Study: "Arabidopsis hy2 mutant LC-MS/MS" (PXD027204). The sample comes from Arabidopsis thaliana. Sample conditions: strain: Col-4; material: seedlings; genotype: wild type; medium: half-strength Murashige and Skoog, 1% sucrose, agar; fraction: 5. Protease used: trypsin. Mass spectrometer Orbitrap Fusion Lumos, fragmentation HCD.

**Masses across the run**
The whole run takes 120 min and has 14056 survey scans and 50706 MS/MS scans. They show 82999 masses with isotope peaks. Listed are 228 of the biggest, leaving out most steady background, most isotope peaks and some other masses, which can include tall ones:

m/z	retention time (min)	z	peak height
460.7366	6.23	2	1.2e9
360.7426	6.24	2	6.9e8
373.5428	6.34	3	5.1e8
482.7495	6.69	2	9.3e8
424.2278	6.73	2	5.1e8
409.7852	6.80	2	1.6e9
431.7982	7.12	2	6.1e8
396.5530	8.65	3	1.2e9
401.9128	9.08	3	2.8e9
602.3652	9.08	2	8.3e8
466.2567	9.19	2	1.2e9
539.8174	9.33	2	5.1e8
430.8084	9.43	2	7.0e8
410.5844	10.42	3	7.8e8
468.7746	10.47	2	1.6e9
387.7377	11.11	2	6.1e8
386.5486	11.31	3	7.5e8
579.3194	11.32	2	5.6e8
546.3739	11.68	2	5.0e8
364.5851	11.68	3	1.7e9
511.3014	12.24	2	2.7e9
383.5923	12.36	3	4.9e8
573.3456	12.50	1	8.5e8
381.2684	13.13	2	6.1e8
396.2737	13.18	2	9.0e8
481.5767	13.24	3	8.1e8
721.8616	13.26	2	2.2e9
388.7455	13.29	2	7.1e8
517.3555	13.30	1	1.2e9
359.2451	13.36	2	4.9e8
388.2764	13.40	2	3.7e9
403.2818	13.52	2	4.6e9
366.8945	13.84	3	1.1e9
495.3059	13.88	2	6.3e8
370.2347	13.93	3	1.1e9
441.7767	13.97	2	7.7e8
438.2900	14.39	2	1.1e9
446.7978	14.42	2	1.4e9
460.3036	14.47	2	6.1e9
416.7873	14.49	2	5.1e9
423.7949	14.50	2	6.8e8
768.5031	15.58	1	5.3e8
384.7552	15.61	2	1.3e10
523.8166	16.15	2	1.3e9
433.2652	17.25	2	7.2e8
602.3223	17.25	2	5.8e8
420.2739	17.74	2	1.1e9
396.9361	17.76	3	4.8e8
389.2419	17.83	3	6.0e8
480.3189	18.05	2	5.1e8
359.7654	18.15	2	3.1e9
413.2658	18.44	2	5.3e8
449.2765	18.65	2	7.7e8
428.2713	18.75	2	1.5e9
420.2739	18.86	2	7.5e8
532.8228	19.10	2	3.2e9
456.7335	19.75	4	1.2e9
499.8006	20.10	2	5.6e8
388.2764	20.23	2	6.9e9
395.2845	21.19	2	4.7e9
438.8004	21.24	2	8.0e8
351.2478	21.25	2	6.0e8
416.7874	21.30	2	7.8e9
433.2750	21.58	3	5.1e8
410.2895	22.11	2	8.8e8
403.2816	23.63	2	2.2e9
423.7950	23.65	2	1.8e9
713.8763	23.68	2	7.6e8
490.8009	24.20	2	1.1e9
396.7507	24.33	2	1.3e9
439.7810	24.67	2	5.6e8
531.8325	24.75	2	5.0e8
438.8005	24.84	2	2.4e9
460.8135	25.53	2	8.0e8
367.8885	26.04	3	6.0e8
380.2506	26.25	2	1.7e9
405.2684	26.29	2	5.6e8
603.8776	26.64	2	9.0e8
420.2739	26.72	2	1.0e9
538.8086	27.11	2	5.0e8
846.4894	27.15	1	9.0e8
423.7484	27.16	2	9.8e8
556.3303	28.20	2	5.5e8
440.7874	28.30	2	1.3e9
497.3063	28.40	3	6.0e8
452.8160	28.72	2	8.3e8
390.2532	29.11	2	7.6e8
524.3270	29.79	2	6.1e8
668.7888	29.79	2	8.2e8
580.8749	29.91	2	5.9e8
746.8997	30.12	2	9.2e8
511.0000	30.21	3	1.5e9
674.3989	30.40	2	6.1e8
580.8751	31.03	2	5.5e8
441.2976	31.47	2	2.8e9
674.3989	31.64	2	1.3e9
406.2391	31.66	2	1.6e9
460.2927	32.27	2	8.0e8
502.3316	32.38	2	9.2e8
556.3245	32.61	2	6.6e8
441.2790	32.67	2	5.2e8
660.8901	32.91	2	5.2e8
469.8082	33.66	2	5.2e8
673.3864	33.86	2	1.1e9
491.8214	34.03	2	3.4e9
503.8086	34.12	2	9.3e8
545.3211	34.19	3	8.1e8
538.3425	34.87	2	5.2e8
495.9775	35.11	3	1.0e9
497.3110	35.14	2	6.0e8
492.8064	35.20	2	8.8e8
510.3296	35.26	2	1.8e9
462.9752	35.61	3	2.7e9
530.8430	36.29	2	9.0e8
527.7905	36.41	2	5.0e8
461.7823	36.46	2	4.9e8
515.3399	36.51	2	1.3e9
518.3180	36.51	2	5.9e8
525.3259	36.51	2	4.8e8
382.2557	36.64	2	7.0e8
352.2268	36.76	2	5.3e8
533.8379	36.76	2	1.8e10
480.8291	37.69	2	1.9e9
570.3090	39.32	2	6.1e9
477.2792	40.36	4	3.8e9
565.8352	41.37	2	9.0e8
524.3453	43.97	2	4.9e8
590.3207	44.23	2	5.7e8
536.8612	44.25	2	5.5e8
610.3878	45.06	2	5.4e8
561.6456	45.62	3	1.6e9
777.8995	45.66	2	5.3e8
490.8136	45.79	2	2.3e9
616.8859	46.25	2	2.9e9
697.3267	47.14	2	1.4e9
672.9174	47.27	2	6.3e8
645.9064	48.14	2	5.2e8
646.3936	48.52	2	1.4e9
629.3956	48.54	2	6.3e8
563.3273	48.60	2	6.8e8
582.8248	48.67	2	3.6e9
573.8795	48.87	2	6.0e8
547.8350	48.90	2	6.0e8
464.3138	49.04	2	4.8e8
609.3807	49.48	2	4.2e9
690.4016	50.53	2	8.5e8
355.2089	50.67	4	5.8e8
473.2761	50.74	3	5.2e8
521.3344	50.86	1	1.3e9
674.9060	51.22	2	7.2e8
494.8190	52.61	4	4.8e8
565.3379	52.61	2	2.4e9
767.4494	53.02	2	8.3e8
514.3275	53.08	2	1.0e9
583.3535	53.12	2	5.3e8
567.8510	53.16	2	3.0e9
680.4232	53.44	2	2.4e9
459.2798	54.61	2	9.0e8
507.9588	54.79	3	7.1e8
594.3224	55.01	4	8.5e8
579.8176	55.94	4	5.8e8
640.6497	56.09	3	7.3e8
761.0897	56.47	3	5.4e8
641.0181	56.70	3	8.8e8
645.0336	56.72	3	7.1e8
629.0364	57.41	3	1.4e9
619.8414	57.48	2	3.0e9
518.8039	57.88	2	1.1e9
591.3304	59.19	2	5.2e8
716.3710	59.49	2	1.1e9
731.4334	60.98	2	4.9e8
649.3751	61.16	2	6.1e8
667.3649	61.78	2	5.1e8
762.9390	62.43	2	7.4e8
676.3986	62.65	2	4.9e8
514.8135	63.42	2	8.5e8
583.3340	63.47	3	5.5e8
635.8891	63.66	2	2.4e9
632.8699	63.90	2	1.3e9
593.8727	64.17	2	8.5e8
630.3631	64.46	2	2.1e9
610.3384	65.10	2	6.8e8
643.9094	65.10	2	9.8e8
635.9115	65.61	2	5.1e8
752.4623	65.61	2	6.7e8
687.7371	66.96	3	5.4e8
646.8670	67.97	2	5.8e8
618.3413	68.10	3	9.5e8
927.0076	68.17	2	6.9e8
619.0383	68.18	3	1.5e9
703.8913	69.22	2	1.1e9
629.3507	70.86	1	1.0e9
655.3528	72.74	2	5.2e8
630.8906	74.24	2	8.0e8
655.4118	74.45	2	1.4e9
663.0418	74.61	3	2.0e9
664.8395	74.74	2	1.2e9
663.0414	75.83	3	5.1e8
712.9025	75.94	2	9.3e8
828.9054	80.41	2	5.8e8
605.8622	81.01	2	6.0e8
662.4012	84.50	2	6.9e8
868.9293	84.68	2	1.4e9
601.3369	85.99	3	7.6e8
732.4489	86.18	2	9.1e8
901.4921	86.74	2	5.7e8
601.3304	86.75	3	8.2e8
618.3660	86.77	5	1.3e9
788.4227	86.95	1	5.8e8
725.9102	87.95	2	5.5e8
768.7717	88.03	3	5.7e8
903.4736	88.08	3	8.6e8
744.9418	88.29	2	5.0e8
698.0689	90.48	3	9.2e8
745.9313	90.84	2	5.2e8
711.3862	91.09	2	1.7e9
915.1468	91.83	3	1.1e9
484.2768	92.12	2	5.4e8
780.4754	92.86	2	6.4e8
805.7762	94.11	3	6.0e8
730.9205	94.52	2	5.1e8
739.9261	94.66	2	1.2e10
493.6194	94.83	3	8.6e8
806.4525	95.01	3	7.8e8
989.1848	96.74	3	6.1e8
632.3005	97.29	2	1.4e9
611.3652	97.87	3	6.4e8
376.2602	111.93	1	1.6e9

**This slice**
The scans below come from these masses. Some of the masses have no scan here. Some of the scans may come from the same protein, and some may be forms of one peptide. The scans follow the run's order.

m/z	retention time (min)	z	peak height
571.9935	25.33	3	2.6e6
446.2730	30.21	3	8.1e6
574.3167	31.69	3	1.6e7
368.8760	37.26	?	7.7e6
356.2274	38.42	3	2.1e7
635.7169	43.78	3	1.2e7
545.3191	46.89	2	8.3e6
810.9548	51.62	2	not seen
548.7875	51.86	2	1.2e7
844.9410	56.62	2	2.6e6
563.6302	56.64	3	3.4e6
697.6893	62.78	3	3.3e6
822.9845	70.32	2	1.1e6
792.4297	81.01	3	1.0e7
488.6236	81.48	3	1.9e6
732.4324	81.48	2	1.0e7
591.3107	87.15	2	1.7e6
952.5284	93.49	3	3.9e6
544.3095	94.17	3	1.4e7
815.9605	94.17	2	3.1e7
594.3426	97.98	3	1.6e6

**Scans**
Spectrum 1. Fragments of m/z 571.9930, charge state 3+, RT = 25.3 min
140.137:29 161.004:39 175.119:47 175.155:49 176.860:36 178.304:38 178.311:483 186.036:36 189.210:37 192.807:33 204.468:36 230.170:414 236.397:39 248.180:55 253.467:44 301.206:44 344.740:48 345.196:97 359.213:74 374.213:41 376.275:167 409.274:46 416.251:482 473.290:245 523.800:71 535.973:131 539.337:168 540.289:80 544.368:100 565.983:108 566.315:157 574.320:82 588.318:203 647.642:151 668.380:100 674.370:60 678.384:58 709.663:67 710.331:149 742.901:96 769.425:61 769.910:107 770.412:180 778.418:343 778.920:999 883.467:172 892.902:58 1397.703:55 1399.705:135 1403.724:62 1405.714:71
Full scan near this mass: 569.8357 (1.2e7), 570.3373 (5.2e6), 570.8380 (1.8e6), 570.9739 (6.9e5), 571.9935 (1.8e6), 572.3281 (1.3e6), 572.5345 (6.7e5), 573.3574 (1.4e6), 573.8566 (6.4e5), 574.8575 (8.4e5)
Annotation: y1 at 376.275 | y2 at 539.337 | y3 at 668.380 | y4 at 769.425 | y5 at 883.467 | y7^2 at 678.384 | b1 at 359.213 | b3^2 at 416.251 | b5^2 at 523.800 | b6^2 at 588.318 | prec-18^3 at 565.983 | prec-17^3 at 566.315 | cleaved tag at 230.170
Suggested sequence: (+229.16)-EK(+229.16)N(+0.98)NTEYK(+229.16)
ID confidence: 99%
Protein: Small ribosomal subunit protein eS7x (RPS7C, Q8LD03)

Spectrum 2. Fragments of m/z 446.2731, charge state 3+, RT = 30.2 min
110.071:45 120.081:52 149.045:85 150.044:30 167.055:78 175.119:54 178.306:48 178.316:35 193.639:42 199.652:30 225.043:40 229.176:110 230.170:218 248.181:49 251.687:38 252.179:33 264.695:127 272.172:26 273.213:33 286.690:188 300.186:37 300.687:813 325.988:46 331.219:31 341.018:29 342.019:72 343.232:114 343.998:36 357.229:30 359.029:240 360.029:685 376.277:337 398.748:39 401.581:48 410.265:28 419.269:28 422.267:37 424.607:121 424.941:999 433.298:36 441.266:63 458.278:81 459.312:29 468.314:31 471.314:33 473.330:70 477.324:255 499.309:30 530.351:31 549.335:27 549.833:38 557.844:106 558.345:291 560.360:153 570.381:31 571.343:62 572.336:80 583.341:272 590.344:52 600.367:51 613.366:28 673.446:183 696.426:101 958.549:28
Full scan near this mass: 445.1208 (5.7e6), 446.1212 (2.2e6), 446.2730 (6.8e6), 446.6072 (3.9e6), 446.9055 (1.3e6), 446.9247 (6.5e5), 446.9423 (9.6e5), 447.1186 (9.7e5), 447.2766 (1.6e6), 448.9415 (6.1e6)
Annotation: y1 at 376.277 | y2 at 477.324 | b1^2 at 193.639 | b3 at 600.367 | b3^2 at 300.687 | b4^2 at 357.229 | y2-18 at 459.312 | y3-64 at 560.360 | y4-64 at 673.446 | b2-17 at 468.314 | b3-17 at 583.341 | b4-17 at 696.426 | prec-64^3 at 424.941 | cleaved tag at 230.170
Suggested sequence: (+229.16)-RVDLM(+15.99)TK(+229.16)
ID confidence: 98%
Protein: Glutamate synthase 1 [NADH], chloroplastic (GLT1, Q9LV03)

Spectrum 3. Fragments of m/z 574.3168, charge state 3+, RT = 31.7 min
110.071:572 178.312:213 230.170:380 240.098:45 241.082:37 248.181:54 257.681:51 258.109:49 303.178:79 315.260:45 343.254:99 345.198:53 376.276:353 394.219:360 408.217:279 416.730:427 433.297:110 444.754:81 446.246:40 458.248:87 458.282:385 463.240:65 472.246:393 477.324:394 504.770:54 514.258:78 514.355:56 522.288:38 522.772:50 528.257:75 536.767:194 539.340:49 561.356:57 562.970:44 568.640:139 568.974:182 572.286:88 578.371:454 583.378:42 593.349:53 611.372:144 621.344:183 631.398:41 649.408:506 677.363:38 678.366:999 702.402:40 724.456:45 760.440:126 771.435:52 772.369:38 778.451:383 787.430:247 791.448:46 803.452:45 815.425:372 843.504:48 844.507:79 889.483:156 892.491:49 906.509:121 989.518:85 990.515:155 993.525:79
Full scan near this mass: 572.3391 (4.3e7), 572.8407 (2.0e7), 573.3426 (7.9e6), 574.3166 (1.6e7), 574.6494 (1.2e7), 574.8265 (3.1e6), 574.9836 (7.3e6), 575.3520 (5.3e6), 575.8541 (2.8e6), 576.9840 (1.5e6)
Annotation: y1 at 376.276 | y2 at 477.324 | y3 at 578.371 | y4 at 649.408 | y5 at 778.451 | y6 at 906.509 | y7^2 at 522.288 | b1 at 343.254 | b2 at 458.282 | b3 at 621.344 | b4 at 678.366 | b5 at 815.425 | b5^2 at 408.217 | b6^2 at 472.246 | b7^2 at 536.767 | b8^2 at 572.286 | y4-18 at 631.398 | y5-18 at 760.440 | y6-17 at 889.483 | y6-18^2 at 444.754 | b6-18^2 at 463.240 | b7-17^2 at 528.257 | a1 at 315.260 | a3 at 593.349 | a5 at 787.430 | prec-17^3 at 568.640 | int. QE-18 at 240.098 | int. QE at 258.109 | immonium H at 110.071 | cleaved tag at 230.170 | prec-17^3 iso1 at 568.974
Suggested sequence: (+229.16)-IDYGHQEATTK(+229.16)
ID confidence: 99%
Protein: Glutamate synthase 1 [NADH], chloroplastic (GLT1, Q9LV03)

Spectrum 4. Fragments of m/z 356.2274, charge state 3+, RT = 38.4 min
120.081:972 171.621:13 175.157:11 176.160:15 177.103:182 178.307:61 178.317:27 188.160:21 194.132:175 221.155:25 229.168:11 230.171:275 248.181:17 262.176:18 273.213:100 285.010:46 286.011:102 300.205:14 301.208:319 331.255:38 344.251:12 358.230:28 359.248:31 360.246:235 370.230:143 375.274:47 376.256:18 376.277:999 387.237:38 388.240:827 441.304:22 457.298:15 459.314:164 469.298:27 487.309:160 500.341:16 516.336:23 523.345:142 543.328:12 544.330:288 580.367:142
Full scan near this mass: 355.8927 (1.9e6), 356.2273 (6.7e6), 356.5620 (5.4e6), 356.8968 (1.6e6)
Annotation: none made
Suggested sequence: not identified

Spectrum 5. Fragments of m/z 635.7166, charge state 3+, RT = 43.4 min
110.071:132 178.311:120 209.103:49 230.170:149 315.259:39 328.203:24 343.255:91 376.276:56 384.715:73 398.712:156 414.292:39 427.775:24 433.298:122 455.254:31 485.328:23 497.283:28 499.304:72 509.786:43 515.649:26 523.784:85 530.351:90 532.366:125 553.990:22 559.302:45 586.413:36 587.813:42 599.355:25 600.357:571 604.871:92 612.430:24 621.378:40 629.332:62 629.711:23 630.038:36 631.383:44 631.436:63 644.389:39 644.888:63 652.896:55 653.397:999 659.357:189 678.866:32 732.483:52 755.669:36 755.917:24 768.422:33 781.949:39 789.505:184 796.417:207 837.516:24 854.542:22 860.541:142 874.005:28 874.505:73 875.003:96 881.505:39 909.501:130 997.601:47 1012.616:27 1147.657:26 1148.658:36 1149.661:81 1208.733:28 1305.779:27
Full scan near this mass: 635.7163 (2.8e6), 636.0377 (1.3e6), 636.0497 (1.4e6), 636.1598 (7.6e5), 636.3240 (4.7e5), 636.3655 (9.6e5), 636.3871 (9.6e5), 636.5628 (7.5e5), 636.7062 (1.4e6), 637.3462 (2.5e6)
Annotation: y1 at 376.276 | y2 at 433.298 | y3 at 530.351 | y6 at 854.542 | y6^2 at 427.775 | y8 at 1012.616 | y10 at 1208.733 | y10^2 at 604.871 | y11 at 1305.779 | y11^2 at 653.397 | y14^2 at 781.949 | b1 at 343.255 | b2 at 414.292 | b3 at 485.328 | b4 at 600.357 | b10 at 1148.658 | y6-17 at 837.516 | y11-18^2 at 644.389 | y11-17^2 at 644.888 | a1 at 315.259 | prec-18^3 at 629.711 | prec-17^3 at 630.038 | cleaved tag at 230.170
Suggested sequence: (+229.16)-LAADPPVGTPARPGK(+229.16)
ID confidence: 99%
Protein: glucan endo-1,3-beta-D-glucosidase (Q8LB06)
Likely co-fragmented peptide: (+229.16)-LSGGDHIHAGTVVGK(+229.16) [z=3] - y3 at 532.366 | y4 at 631.436 | b5 at 659.357 | y5 at 732.483 | y6 at 789.505 | b6 at 796.417 | y7 at 860.541 | b7 at 909.501 | y8 at 997.601

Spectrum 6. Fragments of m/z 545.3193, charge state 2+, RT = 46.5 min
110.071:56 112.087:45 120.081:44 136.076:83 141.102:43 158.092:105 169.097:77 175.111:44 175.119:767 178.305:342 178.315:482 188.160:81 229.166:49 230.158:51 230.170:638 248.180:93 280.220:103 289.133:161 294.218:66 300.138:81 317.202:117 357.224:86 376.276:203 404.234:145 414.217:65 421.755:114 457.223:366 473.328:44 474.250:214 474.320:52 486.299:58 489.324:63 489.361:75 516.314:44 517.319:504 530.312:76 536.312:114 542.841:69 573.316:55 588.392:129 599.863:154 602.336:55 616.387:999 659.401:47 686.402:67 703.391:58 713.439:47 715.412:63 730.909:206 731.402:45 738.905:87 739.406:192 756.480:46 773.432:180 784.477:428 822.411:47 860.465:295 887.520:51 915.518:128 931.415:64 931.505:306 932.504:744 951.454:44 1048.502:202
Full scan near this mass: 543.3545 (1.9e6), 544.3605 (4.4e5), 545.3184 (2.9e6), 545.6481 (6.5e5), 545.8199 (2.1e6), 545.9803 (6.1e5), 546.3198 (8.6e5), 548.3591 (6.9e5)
Annotation: y1 at 175.119 | y4 at 474.250 | y5 at 573.316 | y6 at 686.402 | y7 at 773.432 | b1 at 317.202 | b2 at 404.234 | b3 at 517.319 | b4 at 616.387 | b5 at 713.439 | b6 at 784.477 | b7 at 915.518 | y1-17 at 158.092 | y2-17 at 289.133 | y4-17 at 457.223 | a3 at 489.324 | a4 at 588.392 | a6 at 756.480 | a7 at 887.520 | prec-18^2 at 536.312 | int. PA-28 at 141.102 | int. PA at 169.097 | int. PAM at 300.138 | immonium R-17 at 112.087 | cleaved tag at 230.170
Suggested sequence: (+229.16)-SSLVPAMR
ID confidence: 99%
Protein: glucan endo-1,3-beta-D-glucosidase (Q8LB06)

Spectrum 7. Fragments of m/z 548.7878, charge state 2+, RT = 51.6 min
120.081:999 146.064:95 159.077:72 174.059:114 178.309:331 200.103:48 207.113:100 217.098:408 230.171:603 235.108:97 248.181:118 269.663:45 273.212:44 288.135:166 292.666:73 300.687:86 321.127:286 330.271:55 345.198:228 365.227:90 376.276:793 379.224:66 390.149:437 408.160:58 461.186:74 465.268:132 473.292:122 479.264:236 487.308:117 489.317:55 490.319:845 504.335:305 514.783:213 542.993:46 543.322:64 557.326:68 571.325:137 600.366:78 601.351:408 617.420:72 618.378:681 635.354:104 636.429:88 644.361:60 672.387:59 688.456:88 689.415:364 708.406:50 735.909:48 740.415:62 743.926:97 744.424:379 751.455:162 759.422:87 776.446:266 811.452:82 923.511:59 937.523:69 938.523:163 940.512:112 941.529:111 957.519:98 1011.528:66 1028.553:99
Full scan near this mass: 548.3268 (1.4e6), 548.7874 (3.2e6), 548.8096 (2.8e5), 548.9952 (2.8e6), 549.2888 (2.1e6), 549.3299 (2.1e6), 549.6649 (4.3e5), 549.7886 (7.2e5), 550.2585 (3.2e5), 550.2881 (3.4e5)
Annotation: y1 at 376.276 | y2 at 490.319 | y3 at 618.378 | y4 at 689.415 | y5 at 776.446 | y6 at 923.511 | b1 at 174.059 | b2 at 321.127 | b3 at 408.160 | y2-17 at 473.292 | y3-18 at 600.366 | y3-17 at 601.351 | y4-17 at 672.387 | y5-17 at 759.422 | b3-18 at 390.149 | b4-18 at 461.186 | a1 at 146.064 | int. SA at 159.077 | int. AQ at 200.103 | int. FS-28 at 207.113 | int. FS-18 at 217.098 | int. FS at 235.108 | immonium F at 120.081 | cleaved tag at 230.171
Suggested sequence: (+42.01)-MFSAQNK(+229.16)
ID confidence: 99%
Protein: Small ribosomal subunit protein eS7x (RPS7C, Q8LD03)
Likely co-fragmented peptide: (+229.16)-LREEAEALQK(+229.16) [z=3] - y2 at 504.335 | y3 at 617.420 | y4 at 688.456 | b6 at 957.519 | b7 at 1028.553

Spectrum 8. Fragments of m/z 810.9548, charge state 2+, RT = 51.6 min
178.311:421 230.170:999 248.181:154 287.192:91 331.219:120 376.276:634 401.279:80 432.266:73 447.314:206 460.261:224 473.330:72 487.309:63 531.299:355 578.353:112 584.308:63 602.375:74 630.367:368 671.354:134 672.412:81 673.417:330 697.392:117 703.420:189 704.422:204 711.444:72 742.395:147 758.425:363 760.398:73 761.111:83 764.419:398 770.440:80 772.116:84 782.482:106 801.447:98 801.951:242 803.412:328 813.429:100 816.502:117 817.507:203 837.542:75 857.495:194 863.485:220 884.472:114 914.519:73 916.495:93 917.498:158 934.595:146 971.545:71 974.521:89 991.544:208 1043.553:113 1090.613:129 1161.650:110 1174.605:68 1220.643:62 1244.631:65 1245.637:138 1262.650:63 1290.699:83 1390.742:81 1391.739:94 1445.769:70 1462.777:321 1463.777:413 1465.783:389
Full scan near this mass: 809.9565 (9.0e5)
Annotation: y1 at 376.276 | y2 at 447.314 | y3 at 578.353 | y5 at 764.419 | y6 at 863.485 | y7 at 991.544 | y8 at 1090.613 | y9 at 1161.650 | y10 at 1290.699 | b1 at 331.219 | b2 at 460.261 | b3 at 531.299 | b4 at 630.367 | b5 at 758.425 | b6 at 857.495 | b7 at 914.519 | b8 at 1043.553 | b9 at 1174.605 | b10 at 1245.637 | y7-17 at 974.521 | a2 at 432.266 | a4 at 602.375 | prec-18^2 at 801.951 | cleaved tag at 230.170
Suggested sequence: (+229.16)-TEAVQVGEMAK(+229.16)
ID confidence: 99%
Protein: hypothetical protein (AT9943_LOCUS13789, A0A7G2EUJ5)
Likely co-fragmented peptide: (+229.16)-DSPAAAAAPDGATATK(+229.16)PK(+229.16)PPPIGPK(+229.16) [z=4] - y2 at 473.330 | b5 at 671.354 | b6 at 742.395 | b7 at 813.429 | y6 at 837.542 | b8 at 884.472 | y7 at 934.595

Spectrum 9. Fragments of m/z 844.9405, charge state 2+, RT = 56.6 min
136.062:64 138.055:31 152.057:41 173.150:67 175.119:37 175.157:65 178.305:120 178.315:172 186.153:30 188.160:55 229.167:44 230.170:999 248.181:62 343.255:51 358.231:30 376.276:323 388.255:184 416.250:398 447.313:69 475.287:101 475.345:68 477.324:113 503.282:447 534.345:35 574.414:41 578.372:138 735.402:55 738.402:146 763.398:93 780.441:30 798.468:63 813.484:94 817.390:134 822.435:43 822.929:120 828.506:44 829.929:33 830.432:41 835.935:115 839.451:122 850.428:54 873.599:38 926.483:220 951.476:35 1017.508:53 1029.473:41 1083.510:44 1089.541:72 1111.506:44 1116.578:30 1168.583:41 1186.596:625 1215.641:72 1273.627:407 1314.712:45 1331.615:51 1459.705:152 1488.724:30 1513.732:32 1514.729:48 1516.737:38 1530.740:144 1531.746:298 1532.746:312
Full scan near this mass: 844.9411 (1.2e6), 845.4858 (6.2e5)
Annotation: y1 at 376.276 | y2 at 477.324 | y3 at 578.372 | y4 at 738.402 | y5 at 839.451 | y6 at 926.483 | y7 at 1089.541 | y8 at 1186.596 | y9 at 1273.627 | b1 at 416.250 | b2 at 503.282 | b4 at 763.398 | b5 at 850.428 | b6 at 951.476 | b7 at 1111.506 | y8-18 at 1168.583 | a1 at 388.255 | a2 at 475.287 | a4 at 735.402 | a5 at 822.435 | a7 at 1083.510 | prec-18^2 at 835.935 | cleaved tag at 230.170
Suggested sequence: (+229.16)-WSPYSTC(+57.02)TTK(+229.16)
ID confidence: 99%
Protein: Cysteine-rich PDZ-binding protein (At1g61780, A0A178W7E2)

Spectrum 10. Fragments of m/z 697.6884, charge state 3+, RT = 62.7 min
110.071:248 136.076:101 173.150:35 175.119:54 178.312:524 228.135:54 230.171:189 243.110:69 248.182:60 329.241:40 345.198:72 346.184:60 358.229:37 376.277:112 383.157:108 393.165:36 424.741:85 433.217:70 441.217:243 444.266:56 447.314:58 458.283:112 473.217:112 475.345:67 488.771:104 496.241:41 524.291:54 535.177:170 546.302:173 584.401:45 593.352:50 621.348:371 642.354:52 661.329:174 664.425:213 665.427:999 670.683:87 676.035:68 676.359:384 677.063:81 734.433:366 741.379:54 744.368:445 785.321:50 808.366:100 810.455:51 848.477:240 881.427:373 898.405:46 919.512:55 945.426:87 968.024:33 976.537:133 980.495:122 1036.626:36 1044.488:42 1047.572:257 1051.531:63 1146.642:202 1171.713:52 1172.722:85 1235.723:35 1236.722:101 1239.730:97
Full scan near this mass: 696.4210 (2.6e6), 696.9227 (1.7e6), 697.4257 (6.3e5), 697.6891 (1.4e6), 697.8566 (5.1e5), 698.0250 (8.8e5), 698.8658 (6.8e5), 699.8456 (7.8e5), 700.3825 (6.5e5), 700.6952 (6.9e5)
Annotation: y1 at 175.119 | y3 at 346.184 | y4 at 433.217 | y5 at 546.302 | y6 at 661.329 | y7 at 808.366 | y8 at 945.426 | y8^2 at 473.217 | y9 at 1044.488 | b1 at 345.198 | b2 at 458.283 | b3 at 621.348 | b4 at 734.433 | b5 at 848.477 | b6 at 976.537 | b7 at 1047.572 | b8 at 1146.642 | b9^2 at 642.354 | y7-64 at 744.368 | y8-64 at 881.427 | y8-64^2 at 441.217 | y9-64 at 980.495 | y10-64 at 1051.531 | a3 at 593.352 | prec-64^3 at 676.359 | immonium H at 110.071 | immonium Y at 136.076 | cleaved tag at 230.171
Suggested sequence: (+229.16)-DLYINQAVHM(+15.99)DISGNR
ID confidence: 99%
Protein: Small ribosomal subunit protein eS7x (RPS7C, Q8LD03)

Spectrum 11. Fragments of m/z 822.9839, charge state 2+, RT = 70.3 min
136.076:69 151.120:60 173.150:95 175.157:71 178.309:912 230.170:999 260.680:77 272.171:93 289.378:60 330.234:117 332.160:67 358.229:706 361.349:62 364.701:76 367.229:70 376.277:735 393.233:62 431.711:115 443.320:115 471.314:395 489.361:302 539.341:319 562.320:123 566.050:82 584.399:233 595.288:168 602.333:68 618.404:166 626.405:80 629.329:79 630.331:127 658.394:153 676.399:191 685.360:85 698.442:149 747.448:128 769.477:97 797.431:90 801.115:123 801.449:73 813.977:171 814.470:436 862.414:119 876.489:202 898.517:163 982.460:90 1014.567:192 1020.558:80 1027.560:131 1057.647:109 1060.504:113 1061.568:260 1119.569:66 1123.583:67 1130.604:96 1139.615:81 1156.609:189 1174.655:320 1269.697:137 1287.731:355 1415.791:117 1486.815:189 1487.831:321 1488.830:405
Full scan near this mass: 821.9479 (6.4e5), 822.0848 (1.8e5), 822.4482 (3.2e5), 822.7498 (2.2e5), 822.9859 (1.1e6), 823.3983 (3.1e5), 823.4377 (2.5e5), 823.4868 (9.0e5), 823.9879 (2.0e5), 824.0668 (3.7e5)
Annotation: y1 at 376.277 | y2 at 489.361 | y3 at 618.404 | y4 at 747.448 | y5 at 876.489 | y7 at 1061.568 | y8 at 1174.655 | y9 at 1287.731 | b1 at 358.229 | b2 at 471.314 | b3 at 584.399 | b4 at 698.442 | b5 at 769.477 | b6 at 898.517 | b7 at 1027.560 | b8 at 1156.609 | b9 at 1269.697 | a1 at 330.234 | a2 at 443.320 | prec-18^2 at 813.977 | prec-17^2 at 814.470 | cleaved tag at 230.170
Suggested sequence: (+229.16)-QILNAEEELK(+229.16)
ID confidence: 99%
Protein: tRNA (Ile)-lysidine synthase (At3g47850, F4JCQ8)

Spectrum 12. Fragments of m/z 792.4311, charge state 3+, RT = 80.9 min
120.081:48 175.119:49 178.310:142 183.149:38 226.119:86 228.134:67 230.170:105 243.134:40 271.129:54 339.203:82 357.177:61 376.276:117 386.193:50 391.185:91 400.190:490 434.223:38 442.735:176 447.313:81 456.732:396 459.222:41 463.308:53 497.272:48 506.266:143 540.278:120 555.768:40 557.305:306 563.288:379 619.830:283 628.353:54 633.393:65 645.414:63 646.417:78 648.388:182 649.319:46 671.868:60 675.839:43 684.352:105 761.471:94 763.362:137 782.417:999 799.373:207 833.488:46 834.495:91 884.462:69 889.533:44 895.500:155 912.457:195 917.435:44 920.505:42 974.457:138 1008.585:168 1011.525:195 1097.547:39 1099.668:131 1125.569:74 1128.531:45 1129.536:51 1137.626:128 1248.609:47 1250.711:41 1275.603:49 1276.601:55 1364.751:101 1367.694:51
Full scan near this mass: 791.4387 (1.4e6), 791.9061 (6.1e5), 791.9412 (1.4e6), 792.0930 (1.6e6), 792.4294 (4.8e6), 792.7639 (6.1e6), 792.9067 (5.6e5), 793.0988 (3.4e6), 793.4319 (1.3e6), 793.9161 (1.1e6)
Annotation: y1 at 175.119 | y5 at 557.305 | y7 at 782.417 | y8 at 895.500 | y9 at 1008.585 | y10 at 1137.626 | y11 at 1250.711 | y12 at 1364.751 | b5 at 799.373 | b5^2 at 400.190 | b6 at 912.457 | b6^2 at 456.732 | b7 at 1011.525 | b7^2 at 506.266 | b8 at 1125.569 | b8^2 at 563.288 | b9^2 at 619.830 | b10 at 1367.694 | b10^2 at 684.352 | y5-17 at 540.278 | b5-18^2 at 391.185 | b10-17^2 at 675.839 | a6 at 884.462 | int. PQ at 226.119 | int. NI at 228.134 | int. LE at 243.134 | int. LPQ at 339.203 | int. NLE at 357.177 | cleaved tag at 230.170
Suggested sequence: (+229.16)-HGC(+57.02)TNIVNLELLPQPPSTR
ID confidence: 99%
Protein: Glutamate synthase 1 [NADH], chloroplastic (GLT1, Q9LV03)
Likely co-fragmented peptide: (+229.16)-SSGGMGGPGGPGFPLQIGQSK(+229.16) [z=3] - y1 at 376.276 | y2 at 463.308 | y4 at 648.388 | b5 at 649.319 | y5 at 761.471 | b7 at 763.362 | y6 at 889.533 | b9 at 917.435 | b10 at 974.457 | y8 at 1099.668 | b12 at 1128.531 | b13 at 1275.603

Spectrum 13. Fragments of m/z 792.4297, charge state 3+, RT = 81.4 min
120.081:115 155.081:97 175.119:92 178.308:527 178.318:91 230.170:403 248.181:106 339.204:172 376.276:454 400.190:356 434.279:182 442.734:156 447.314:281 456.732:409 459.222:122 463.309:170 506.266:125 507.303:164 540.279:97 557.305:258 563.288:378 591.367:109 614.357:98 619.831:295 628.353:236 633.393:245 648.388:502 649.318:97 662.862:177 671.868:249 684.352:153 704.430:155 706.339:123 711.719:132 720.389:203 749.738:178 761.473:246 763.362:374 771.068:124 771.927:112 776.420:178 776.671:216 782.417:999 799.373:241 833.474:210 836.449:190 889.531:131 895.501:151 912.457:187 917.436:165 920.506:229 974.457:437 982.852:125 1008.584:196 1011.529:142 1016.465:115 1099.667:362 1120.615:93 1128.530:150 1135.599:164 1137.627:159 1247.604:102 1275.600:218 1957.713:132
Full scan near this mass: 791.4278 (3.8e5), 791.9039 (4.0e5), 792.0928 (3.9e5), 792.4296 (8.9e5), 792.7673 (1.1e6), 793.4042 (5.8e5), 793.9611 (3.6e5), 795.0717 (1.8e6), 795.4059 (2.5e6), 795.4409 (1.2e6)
The same precursor as scan 12. Shared peaks include that scan's b9^2, b10^2, y1, y5, y7, y8, y9 and y10.
Annotation: y1 at 175.119 | y5 at 557.305 | y7 at 782.417 | y8 at 895.501 | y9 at 1008.584 | y10 at 1137.627 | b5 at 799.373 | b5^2 at 400.190 | b6 at 912.457 | b6^2 at 456.732 | b7 at 1011.529 | b7^2 at 506.266 | b8^2 at 563.288 | b9^2 at 619.831 | b10^2 at 684.352 | y5-17 at 540.279 | int. LPQ at 339.204 | cleaved tag at 230.170
Suggested sequence: (+229.16)-HGC(+57.02)TNIVNLELLPQPPSTR
ID confidence: 99%
Protein: Glutamate synthase 1 [NADH], chloroplastic (GLT1, Q9LV03)
Likely co-fragmented peptide: (+229.16)-SSGGMGGPGGPGFPLQIGQSK(+229.16) [z=3] - y1 at 376.276 | y2 at 463.309 | y3 at 591.367 | y4 at 648.388 | b5 at 649.318 | b6 at 706.339 | y5 at 761.473 | b7 at 763.362 | y6 at 889.531 | b9 at 917.436 | b10 at 974.457 | y8 at 1099.667 | b12 at 1128.530 | b13 at 1275.600

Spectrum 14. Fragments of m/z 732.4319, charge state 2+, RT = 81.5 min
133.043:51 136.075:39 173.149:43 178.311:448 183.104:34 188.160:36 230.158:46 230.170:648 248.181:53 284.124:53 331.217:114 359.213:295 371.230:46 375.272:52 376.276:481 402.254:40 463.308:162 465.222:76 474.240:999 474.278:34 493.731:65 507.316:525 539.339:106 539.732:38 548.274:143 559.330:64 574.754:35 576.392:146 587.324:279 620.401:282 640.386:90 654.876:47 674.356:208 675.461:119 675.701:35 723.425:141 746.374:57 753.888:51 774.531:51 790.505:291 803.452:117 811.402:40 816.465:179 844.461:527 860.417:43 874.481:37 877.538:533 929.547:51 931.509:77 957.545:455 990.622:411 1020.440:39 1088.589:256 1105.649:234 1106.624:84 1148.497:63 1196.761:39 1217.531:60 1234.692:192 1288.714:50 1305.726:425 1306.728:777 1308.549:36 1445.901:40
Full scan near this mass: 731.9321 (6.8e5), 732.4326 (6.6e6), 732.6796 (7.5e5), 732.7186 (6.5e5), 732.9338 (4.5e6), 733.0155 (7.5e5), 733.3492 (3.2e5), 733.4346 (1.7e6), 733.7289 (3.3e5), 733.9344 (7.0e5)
Annotation: y1 at 376.276 | y2 at 507.316 | y3 at 620.401 | y5 at 790.505 | y6 at 877.538 | y7 at 990.622 | y8 at 1105.649 | b1 at 359.213 | b2 at 474.240 | b3 at 587.324 | b4 at 674.356 | b6 at 844.461 | b7 at 957.545 | b8 at 1088.589 | a1 at 331.217 | a3 at 559.330 | a6 at 816.465 | a7 at 929.547 | prec-18^2 at 723.425 | int. ISGL at 371.230 | cleaved tag at 230.170
Suggested sequence: (+229.16)-EDISGLIMK(+229.16)
ID confidence: 99%
Protein: glucan endo-1,3-beta-D-glucosidase (Q8LB06)

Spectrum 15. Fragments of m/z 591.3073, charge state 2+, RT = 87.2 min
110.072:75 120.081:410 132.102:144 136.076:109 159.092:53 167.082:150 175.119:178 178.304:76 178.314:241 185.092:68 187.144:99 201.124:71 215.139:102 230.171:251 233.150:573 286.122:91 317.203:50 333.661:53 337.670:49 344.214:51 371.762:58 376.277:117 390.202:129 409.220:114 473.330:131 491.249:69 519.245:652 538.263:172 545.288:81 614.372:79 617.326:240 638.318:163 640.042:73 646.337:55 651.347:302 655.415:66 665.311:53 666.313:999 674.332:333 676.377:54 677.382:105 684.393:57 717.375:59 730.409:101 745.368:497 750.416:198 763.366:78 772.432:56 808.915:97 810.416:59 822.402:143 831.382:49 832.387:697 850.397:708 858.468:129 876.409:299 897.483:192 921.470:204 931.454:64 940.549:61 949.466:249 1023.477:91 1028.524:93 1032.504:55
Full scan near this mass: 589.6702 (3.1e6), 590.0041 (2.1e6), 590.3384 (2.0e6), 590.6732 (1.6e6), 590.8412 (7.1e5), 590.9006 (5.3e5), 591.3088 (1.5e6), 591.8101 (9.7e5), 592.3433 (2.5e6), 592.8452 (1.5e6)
Annotation: y1 at 132.102 | y2 at 233.150 | b1 at 390.202 | b2 at 519.245 | b3 at 666.313 | b4 at 763.366 | b5 at 850.397 | b6 at 949.466 | y2-18 at 215.139 | b5-18 at 832.387 | b6-18 at 931.454 | b7-18 at 1032.504 | a2 at 491.249 | a3 at 638.318 | a5 at 822.402 | a6 at 921.470 | int. PS-18 at 167.082 | int. PS at 185.092 | int. VT at 201.124 | immonium F at 120.081 | cleaved tag at 230.171
Suggested sequence: (+229.16)-C(+57.02)EFPSVTL
ID confidence: 99%
Protein: glucan endo-1,3-beta-D-glucosidase (Q8LB06)
Likely co-fragmented peptide: (+229.16)-NSNEAMFVIEAYR [z=3] - y1 at 175.119 | y3 at 409.220 | y4 at 538.263 | b3 at 545.288 | y5 at 651.347 | b4 at 674.332 | b5 at 745.368 | y6 at 750.416 | b6 at 876.409 | y7 at 897.483 | b7 at 1023.477 | y8 at 1028.524

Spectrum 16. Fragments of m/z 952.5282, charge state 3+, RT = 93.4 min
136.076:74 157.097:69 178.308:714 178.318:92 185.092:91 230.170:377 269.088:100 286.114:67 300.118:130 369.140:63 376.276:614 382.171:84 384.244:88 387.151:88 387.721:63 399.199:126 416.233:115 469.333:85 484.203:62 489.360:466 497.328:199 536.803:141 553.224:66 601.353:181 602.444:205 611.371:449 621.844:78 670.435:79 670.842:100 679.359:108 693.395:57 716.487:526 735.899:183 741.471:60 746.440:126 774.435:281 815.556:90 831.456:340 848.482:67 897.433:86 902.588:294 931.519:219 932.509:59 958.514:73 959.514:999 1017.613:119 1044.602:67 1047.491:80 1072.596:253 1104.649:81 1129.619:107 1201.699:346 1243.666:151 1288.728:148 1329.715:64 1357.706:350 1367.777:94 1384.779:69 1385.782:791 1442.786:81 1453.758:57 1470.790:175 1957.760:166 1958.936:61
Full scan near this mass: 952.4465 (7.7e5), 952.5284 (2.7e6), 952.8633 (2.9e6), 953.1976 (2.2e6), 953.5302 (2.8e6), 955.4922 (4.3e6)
Annotation: y1 at 376.276 | y2 at 489.360 | y3 at 602.444 | y4 at 716.487 | y5 at 815.556 | y6 at 902.588 | y7 at 1017.613 | y8 at 1104.649 | y9 at 1201.699 | y9^2 at 601.353 | y10 at 1288.728 | y11 at 1385.782 | y11^2 at 693.395 | b2 at 384.244 | b3 at 497.328 | b4 at 611.371 | b5 at 774.435 | b6 at 831.456 | b7 at 959.514 | b8 at 1072.596 | b9 at 1129.619 | b10 at 1243.666 | b11 at 1357.706 | b12 at 1470.790 | y11-18 at 1367.777 | b12-17 at 1453.758 | a3 at 469.333 | a5 at 746.440 | a7 at 931.519 | a8 at 1044.602 | a11 at 1329.715 | a12 at 1442.786 | int. PS-28 at 157.097 | int. PS at 185.092 | int. GNN at 286.114 | int. PSD at 300.118 | int. SPSD at 387.151 | int. LGNN at 399.199 | int. PSPSD at 484.203 | immonium Y at 136.076 | cleaved tag at 230.170
Suggested sequence: (+229.16)-PGINYGQLGNNLPSPSDSVNLIK(+229.16)
ID confidence: 99%
Protein: glucan endo-1,3-beta-D-glucosidase (Q8LB06)

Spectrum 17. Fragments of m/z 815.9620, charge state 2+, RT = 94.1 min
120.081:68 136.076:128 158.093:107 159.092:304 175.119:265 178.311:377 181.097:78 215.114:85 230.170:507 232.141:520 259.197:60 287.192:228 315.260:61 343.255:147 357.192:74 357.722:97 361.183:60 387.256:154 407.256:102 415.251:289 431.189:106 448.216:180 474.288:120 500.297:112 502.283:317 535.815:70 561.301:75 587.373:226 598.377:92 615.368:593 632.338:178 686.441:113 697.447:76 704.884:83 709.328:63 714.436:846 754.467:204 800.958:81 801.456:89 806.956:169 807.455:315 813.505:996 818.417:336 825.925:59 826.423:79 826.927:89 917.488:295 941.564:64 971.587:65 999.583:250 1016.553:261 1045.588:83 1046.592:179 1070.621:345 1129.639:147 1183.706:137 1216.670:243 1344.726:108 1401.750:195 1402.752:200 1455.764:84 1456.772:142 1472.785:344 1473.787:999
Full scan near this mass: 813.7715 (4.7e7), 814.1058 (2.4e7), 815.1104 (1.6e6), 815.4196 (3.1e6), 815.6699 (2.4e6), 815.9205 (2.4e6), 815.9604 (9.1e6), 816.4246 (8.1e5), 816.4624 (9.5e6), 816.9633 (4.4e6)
Annotation: y1 at 175.119 | y2 at 232.141 | y3 at 361.183 | y4 at 448.216 | y5 at 561.301 | y6 at 632.338 | y7 at 818.417 | y8 at 917.488 | y9 at 1016.553 | y10 at 1129.639 | y11 at 1216.670 | y12 at 1344.726 | b1 at 287.192 | b2 at 415.251 | b3 at 502.283 | b4 at 615.368 | b5 at 714.436 | b6 at 813.505 | b7 at 999.583 | b8 at 1070.621 | b9 at 1183.706 | y1-17 at 158.093 | y2-17 at 215.114 | y4-17 at 431.189 | a1 at 259.197 | a2 at 387.256 | a3 at 474.288 | a4 at 587.373 | a5 at 686.441 | a7 at 971.587 | prec-18^2 at 806.956 | prec-17^2 at 807.455 | int. VWA at 357.192 | immonium W at 159.092 | cleaved tag at 230.170
Suggested sequence: (+229.16)-GQSLVVWAISEGR
ID confidence: 99%
Protein: Glutamate synthase 1 [NADH], chloroplastic (GLT1, Q9LV03)

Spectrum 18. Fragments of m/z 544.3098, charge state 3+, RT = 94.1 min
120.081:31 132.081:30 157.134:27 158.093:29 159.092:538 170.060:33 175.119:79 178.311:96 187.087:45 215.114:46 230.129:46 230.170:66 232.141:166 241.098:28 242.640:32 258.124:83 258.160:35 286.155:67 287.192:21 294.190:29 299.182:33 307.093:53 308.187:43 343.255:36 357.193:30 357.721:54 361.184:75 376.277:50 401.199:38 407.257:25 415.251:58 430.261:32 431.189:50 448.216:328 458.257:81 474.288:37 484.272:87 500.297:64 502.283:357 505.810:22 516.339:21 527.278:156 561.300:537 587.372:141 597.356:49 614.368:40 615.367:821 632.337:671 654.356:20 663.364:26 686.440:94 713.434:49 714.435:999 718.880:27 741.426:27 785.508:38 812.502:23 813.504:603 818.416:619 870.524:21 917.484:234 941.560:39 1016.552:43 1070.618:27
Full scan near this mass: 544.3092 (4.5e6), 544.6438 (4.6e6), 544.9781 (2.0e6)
Same neutral mass as scan 17, at another charge and at about the same time. Recurring here: scan 17's y2, y3, y4, y5, y6, y7, y8 and y9.
Annotation: y1 at 175.119 | y2 at 232.141 | y3 at 361.184 | y4 at 448.216 | y5 at 561.300 | y6 at 632.337 | y7 at 818.416 | y8 at 917.484 | y9 at 1016.552 | b1 at 287.192 | b2 at 415.251 | b3 at 502.283 | b4 at 615.367 | b5 at 714.435 | b6 at 813.504 | b8 at 1070.618 | y1-17 at 158.093 | y2-17 at 215.114 | y4-17 at 431.189 | y7-17^2 at 401.199 | b3-18 at 484.272 | b4-18 at 597.356 | a3 at 474.288 | a4 at 587.372 | a5 at 686.440 | a6 at 785.508 | int. WA-28 at 230.129 | int. WA at 258.124 | int. VW-28 at 258.160 | int. VW at 286.155 | int. VWA at 357.193 | immonium W at 159.092 | cleaved tag at 230.170
Suggested sequence: (+229.16)-GQSLVVWAISEGR
ID confidence: 99%
Protein: Glutamate synthase 1 [NADH], chloroplastic (GLT1, Q9LV03)

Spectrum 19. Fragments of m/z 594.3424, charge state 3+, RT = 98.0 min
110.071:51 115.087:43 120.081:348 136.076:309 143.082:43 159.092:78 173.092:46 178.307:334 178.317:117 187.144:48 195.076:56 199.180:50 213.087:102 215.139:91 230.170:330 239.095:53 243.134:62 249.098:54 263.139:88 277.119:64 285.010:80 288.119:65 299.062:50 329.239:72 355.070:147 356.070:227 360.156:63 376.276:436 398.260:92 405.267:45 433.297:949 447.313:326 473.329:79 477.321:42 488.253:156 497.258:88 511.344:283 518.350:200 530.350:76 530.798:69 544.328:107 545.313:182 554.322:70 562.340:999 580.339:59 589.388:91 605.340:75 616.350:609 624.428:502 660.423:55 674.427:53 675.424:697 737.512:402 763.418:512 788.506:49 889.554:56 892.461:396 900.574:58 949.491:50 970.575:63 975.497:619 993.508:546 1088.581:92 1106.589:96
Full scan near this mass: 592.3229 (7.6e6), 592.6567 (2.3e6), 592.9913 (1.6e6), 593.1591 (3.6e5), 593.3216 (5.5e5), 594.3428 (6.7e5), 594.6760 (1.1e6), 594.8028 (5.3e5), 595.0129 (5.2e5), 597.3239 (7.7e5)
Annotation: y1 at 376.276 | y2 at 433.297 | y3 at 562.340 | y4 at 675.424 | y5 at 788.506 | y6 at 889.554 | b1 at 329.239 | b3 at 545.313 | b4 at 616.350 | b5 at 763.418 | b6 at 892.461 | b7 at 993.508 | b8 at 1106.589 | y3-18 at 544.328 | b2-18 at 398.260 | b7-18 at 975.497 | b8-18 at 1088.581 | int. TI-28 at 187.144 | int. TI at 215.139 | int. IE at 243.134 | int. FE at 277.119 | int. SEA at 288.119 | immonium F at 120.081 | cleaved tag at 230.170
Suggested sequence: (+229.16)-VSEAFETIIEGK(+229.16)
ID confidence: 99%
Protein: hypothetical protein (AT9943_LOCUS13789, A0A7G2EUJ5)

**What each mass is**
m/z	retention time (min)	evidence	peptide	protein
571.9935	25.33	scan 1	(+229.16)-EK(+229.16)N(+0.98)NTEYK(+229.16)	RPS7C
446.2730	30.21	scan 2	(+229.16)-RVDLM(+15.99)TK(+229.16)	GLT1
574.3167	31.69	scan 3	(+229.16)-IDYGHQEATTK(+229.16)	GLT1
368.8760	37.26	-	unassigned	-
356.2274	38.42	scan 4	unassigned	-
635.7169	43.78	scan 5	(+229.16)-LAADPPVGTPARPGK(+229.16)	glucan endo-1,3-beta-D-glucosidase (Q8LB06)
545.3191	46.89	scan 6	(+229.16)-SSLVPAMR	glucan endo-1,3-beta-D-glucosidase (Q8LB06)
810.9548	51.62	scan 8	(+229.16)-TEAVQVGEMAK(+229.16)	hypothetical protein (A0A7G2EUJ5)
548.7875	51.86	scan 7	(+42.01)-MFSAQNK(+229.16)	RPS7C
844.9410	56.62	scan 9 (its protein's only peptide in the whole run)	(+229.16)-WSPYSTC(+57.02)TTK(+229.16)	Cysteine-rich PDZ-binding protein (A0A178W7E2) (rests on one peptide)
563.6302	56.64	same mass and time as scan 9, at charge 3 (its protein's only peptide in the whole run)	(+229.16)-WSPYSTC(+57.02)TTK(+229.16)	Cysteine-rich PDZ-binding protein (A0A178W7E2) (rests on one peptide)
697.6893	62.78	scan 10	(+229.16)-DLYINQAVHM(+15.99)DISGNR	RPS7C
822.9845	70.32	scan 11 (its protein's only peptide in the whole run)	(+229.16)-QILNAEEELK(+229.16)	tRNA (Ile)-lysidine synthase (F4JCQ8) (rests on one peptide)
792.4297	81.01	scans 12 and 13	(+229.16)-HGC(+57.02)TNIVNLELLPQPPSTR	GLT1
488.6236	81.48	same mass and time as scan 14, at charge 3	(+229.16)-EDISGLIMK(+229.16)	glucan endo-1,3-beta-D-glucosidase (Q8LB06)
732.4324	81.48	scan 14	(+229.16)-EDISGLIMK(+229.16)	glucan endo-1,3-beta-D-glucosidase (Q8LB06)
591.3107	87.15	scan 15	(+229.16)-C(+57.02)EFPSVTL	glucan endo-1,3-beta-D-glucosidase (Q8LB06)
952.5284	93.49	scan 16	(+229.16)-PGINYGQLGNNLPSPSDSVNLIK(+229.16)	glucan endo-1,3-beta-D-glucosidase (Q8LB06)
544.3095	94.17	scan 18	(+229.16)-GQSLVVWAISEGR	GLT1
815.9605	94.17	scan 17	(+229.16)-GQSLVVWAISEGR	GLT1
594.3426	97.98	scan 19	(+229.16)-VSEAFETIIEGK(+229.16)	hypothetical protein (A0A7G2EUJ5)

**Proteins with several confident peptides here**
- Scans 1, 7 and 10: 3 peptides of Small ribosomal subunit protein eS7x (RPS7C, Q8LD03). These scans cover residues 1-7, 43-58 and 159-166 of its 190 residues.
- Scans 2, 3, 12, 13, 17 and 18: 4 peptides of Glutamate synthase 1 [NADH], chloroplastic (GLT1, Q9LV03). These scans cover residues 1902-1908, 2010-2028, 2043-2053 and 2161-2173 of its 2208 residues.
- Scans 5, 6, 14, 15 and 16: 5 peptides of glucan endo-1,3-beta-D-glucosidase (Q8LB06). These scans cover residues 25-47, 129-136, 174-182, 294-308 and 453-460 of its 460 residues.
- Scans 8 and 19: 2 peptides of hypothetical protein (AT9943_LOCUS13789, A0A7G2EUJ5). These scans cover residues 1306-1317 and 1724-1734 of its 2030 residues.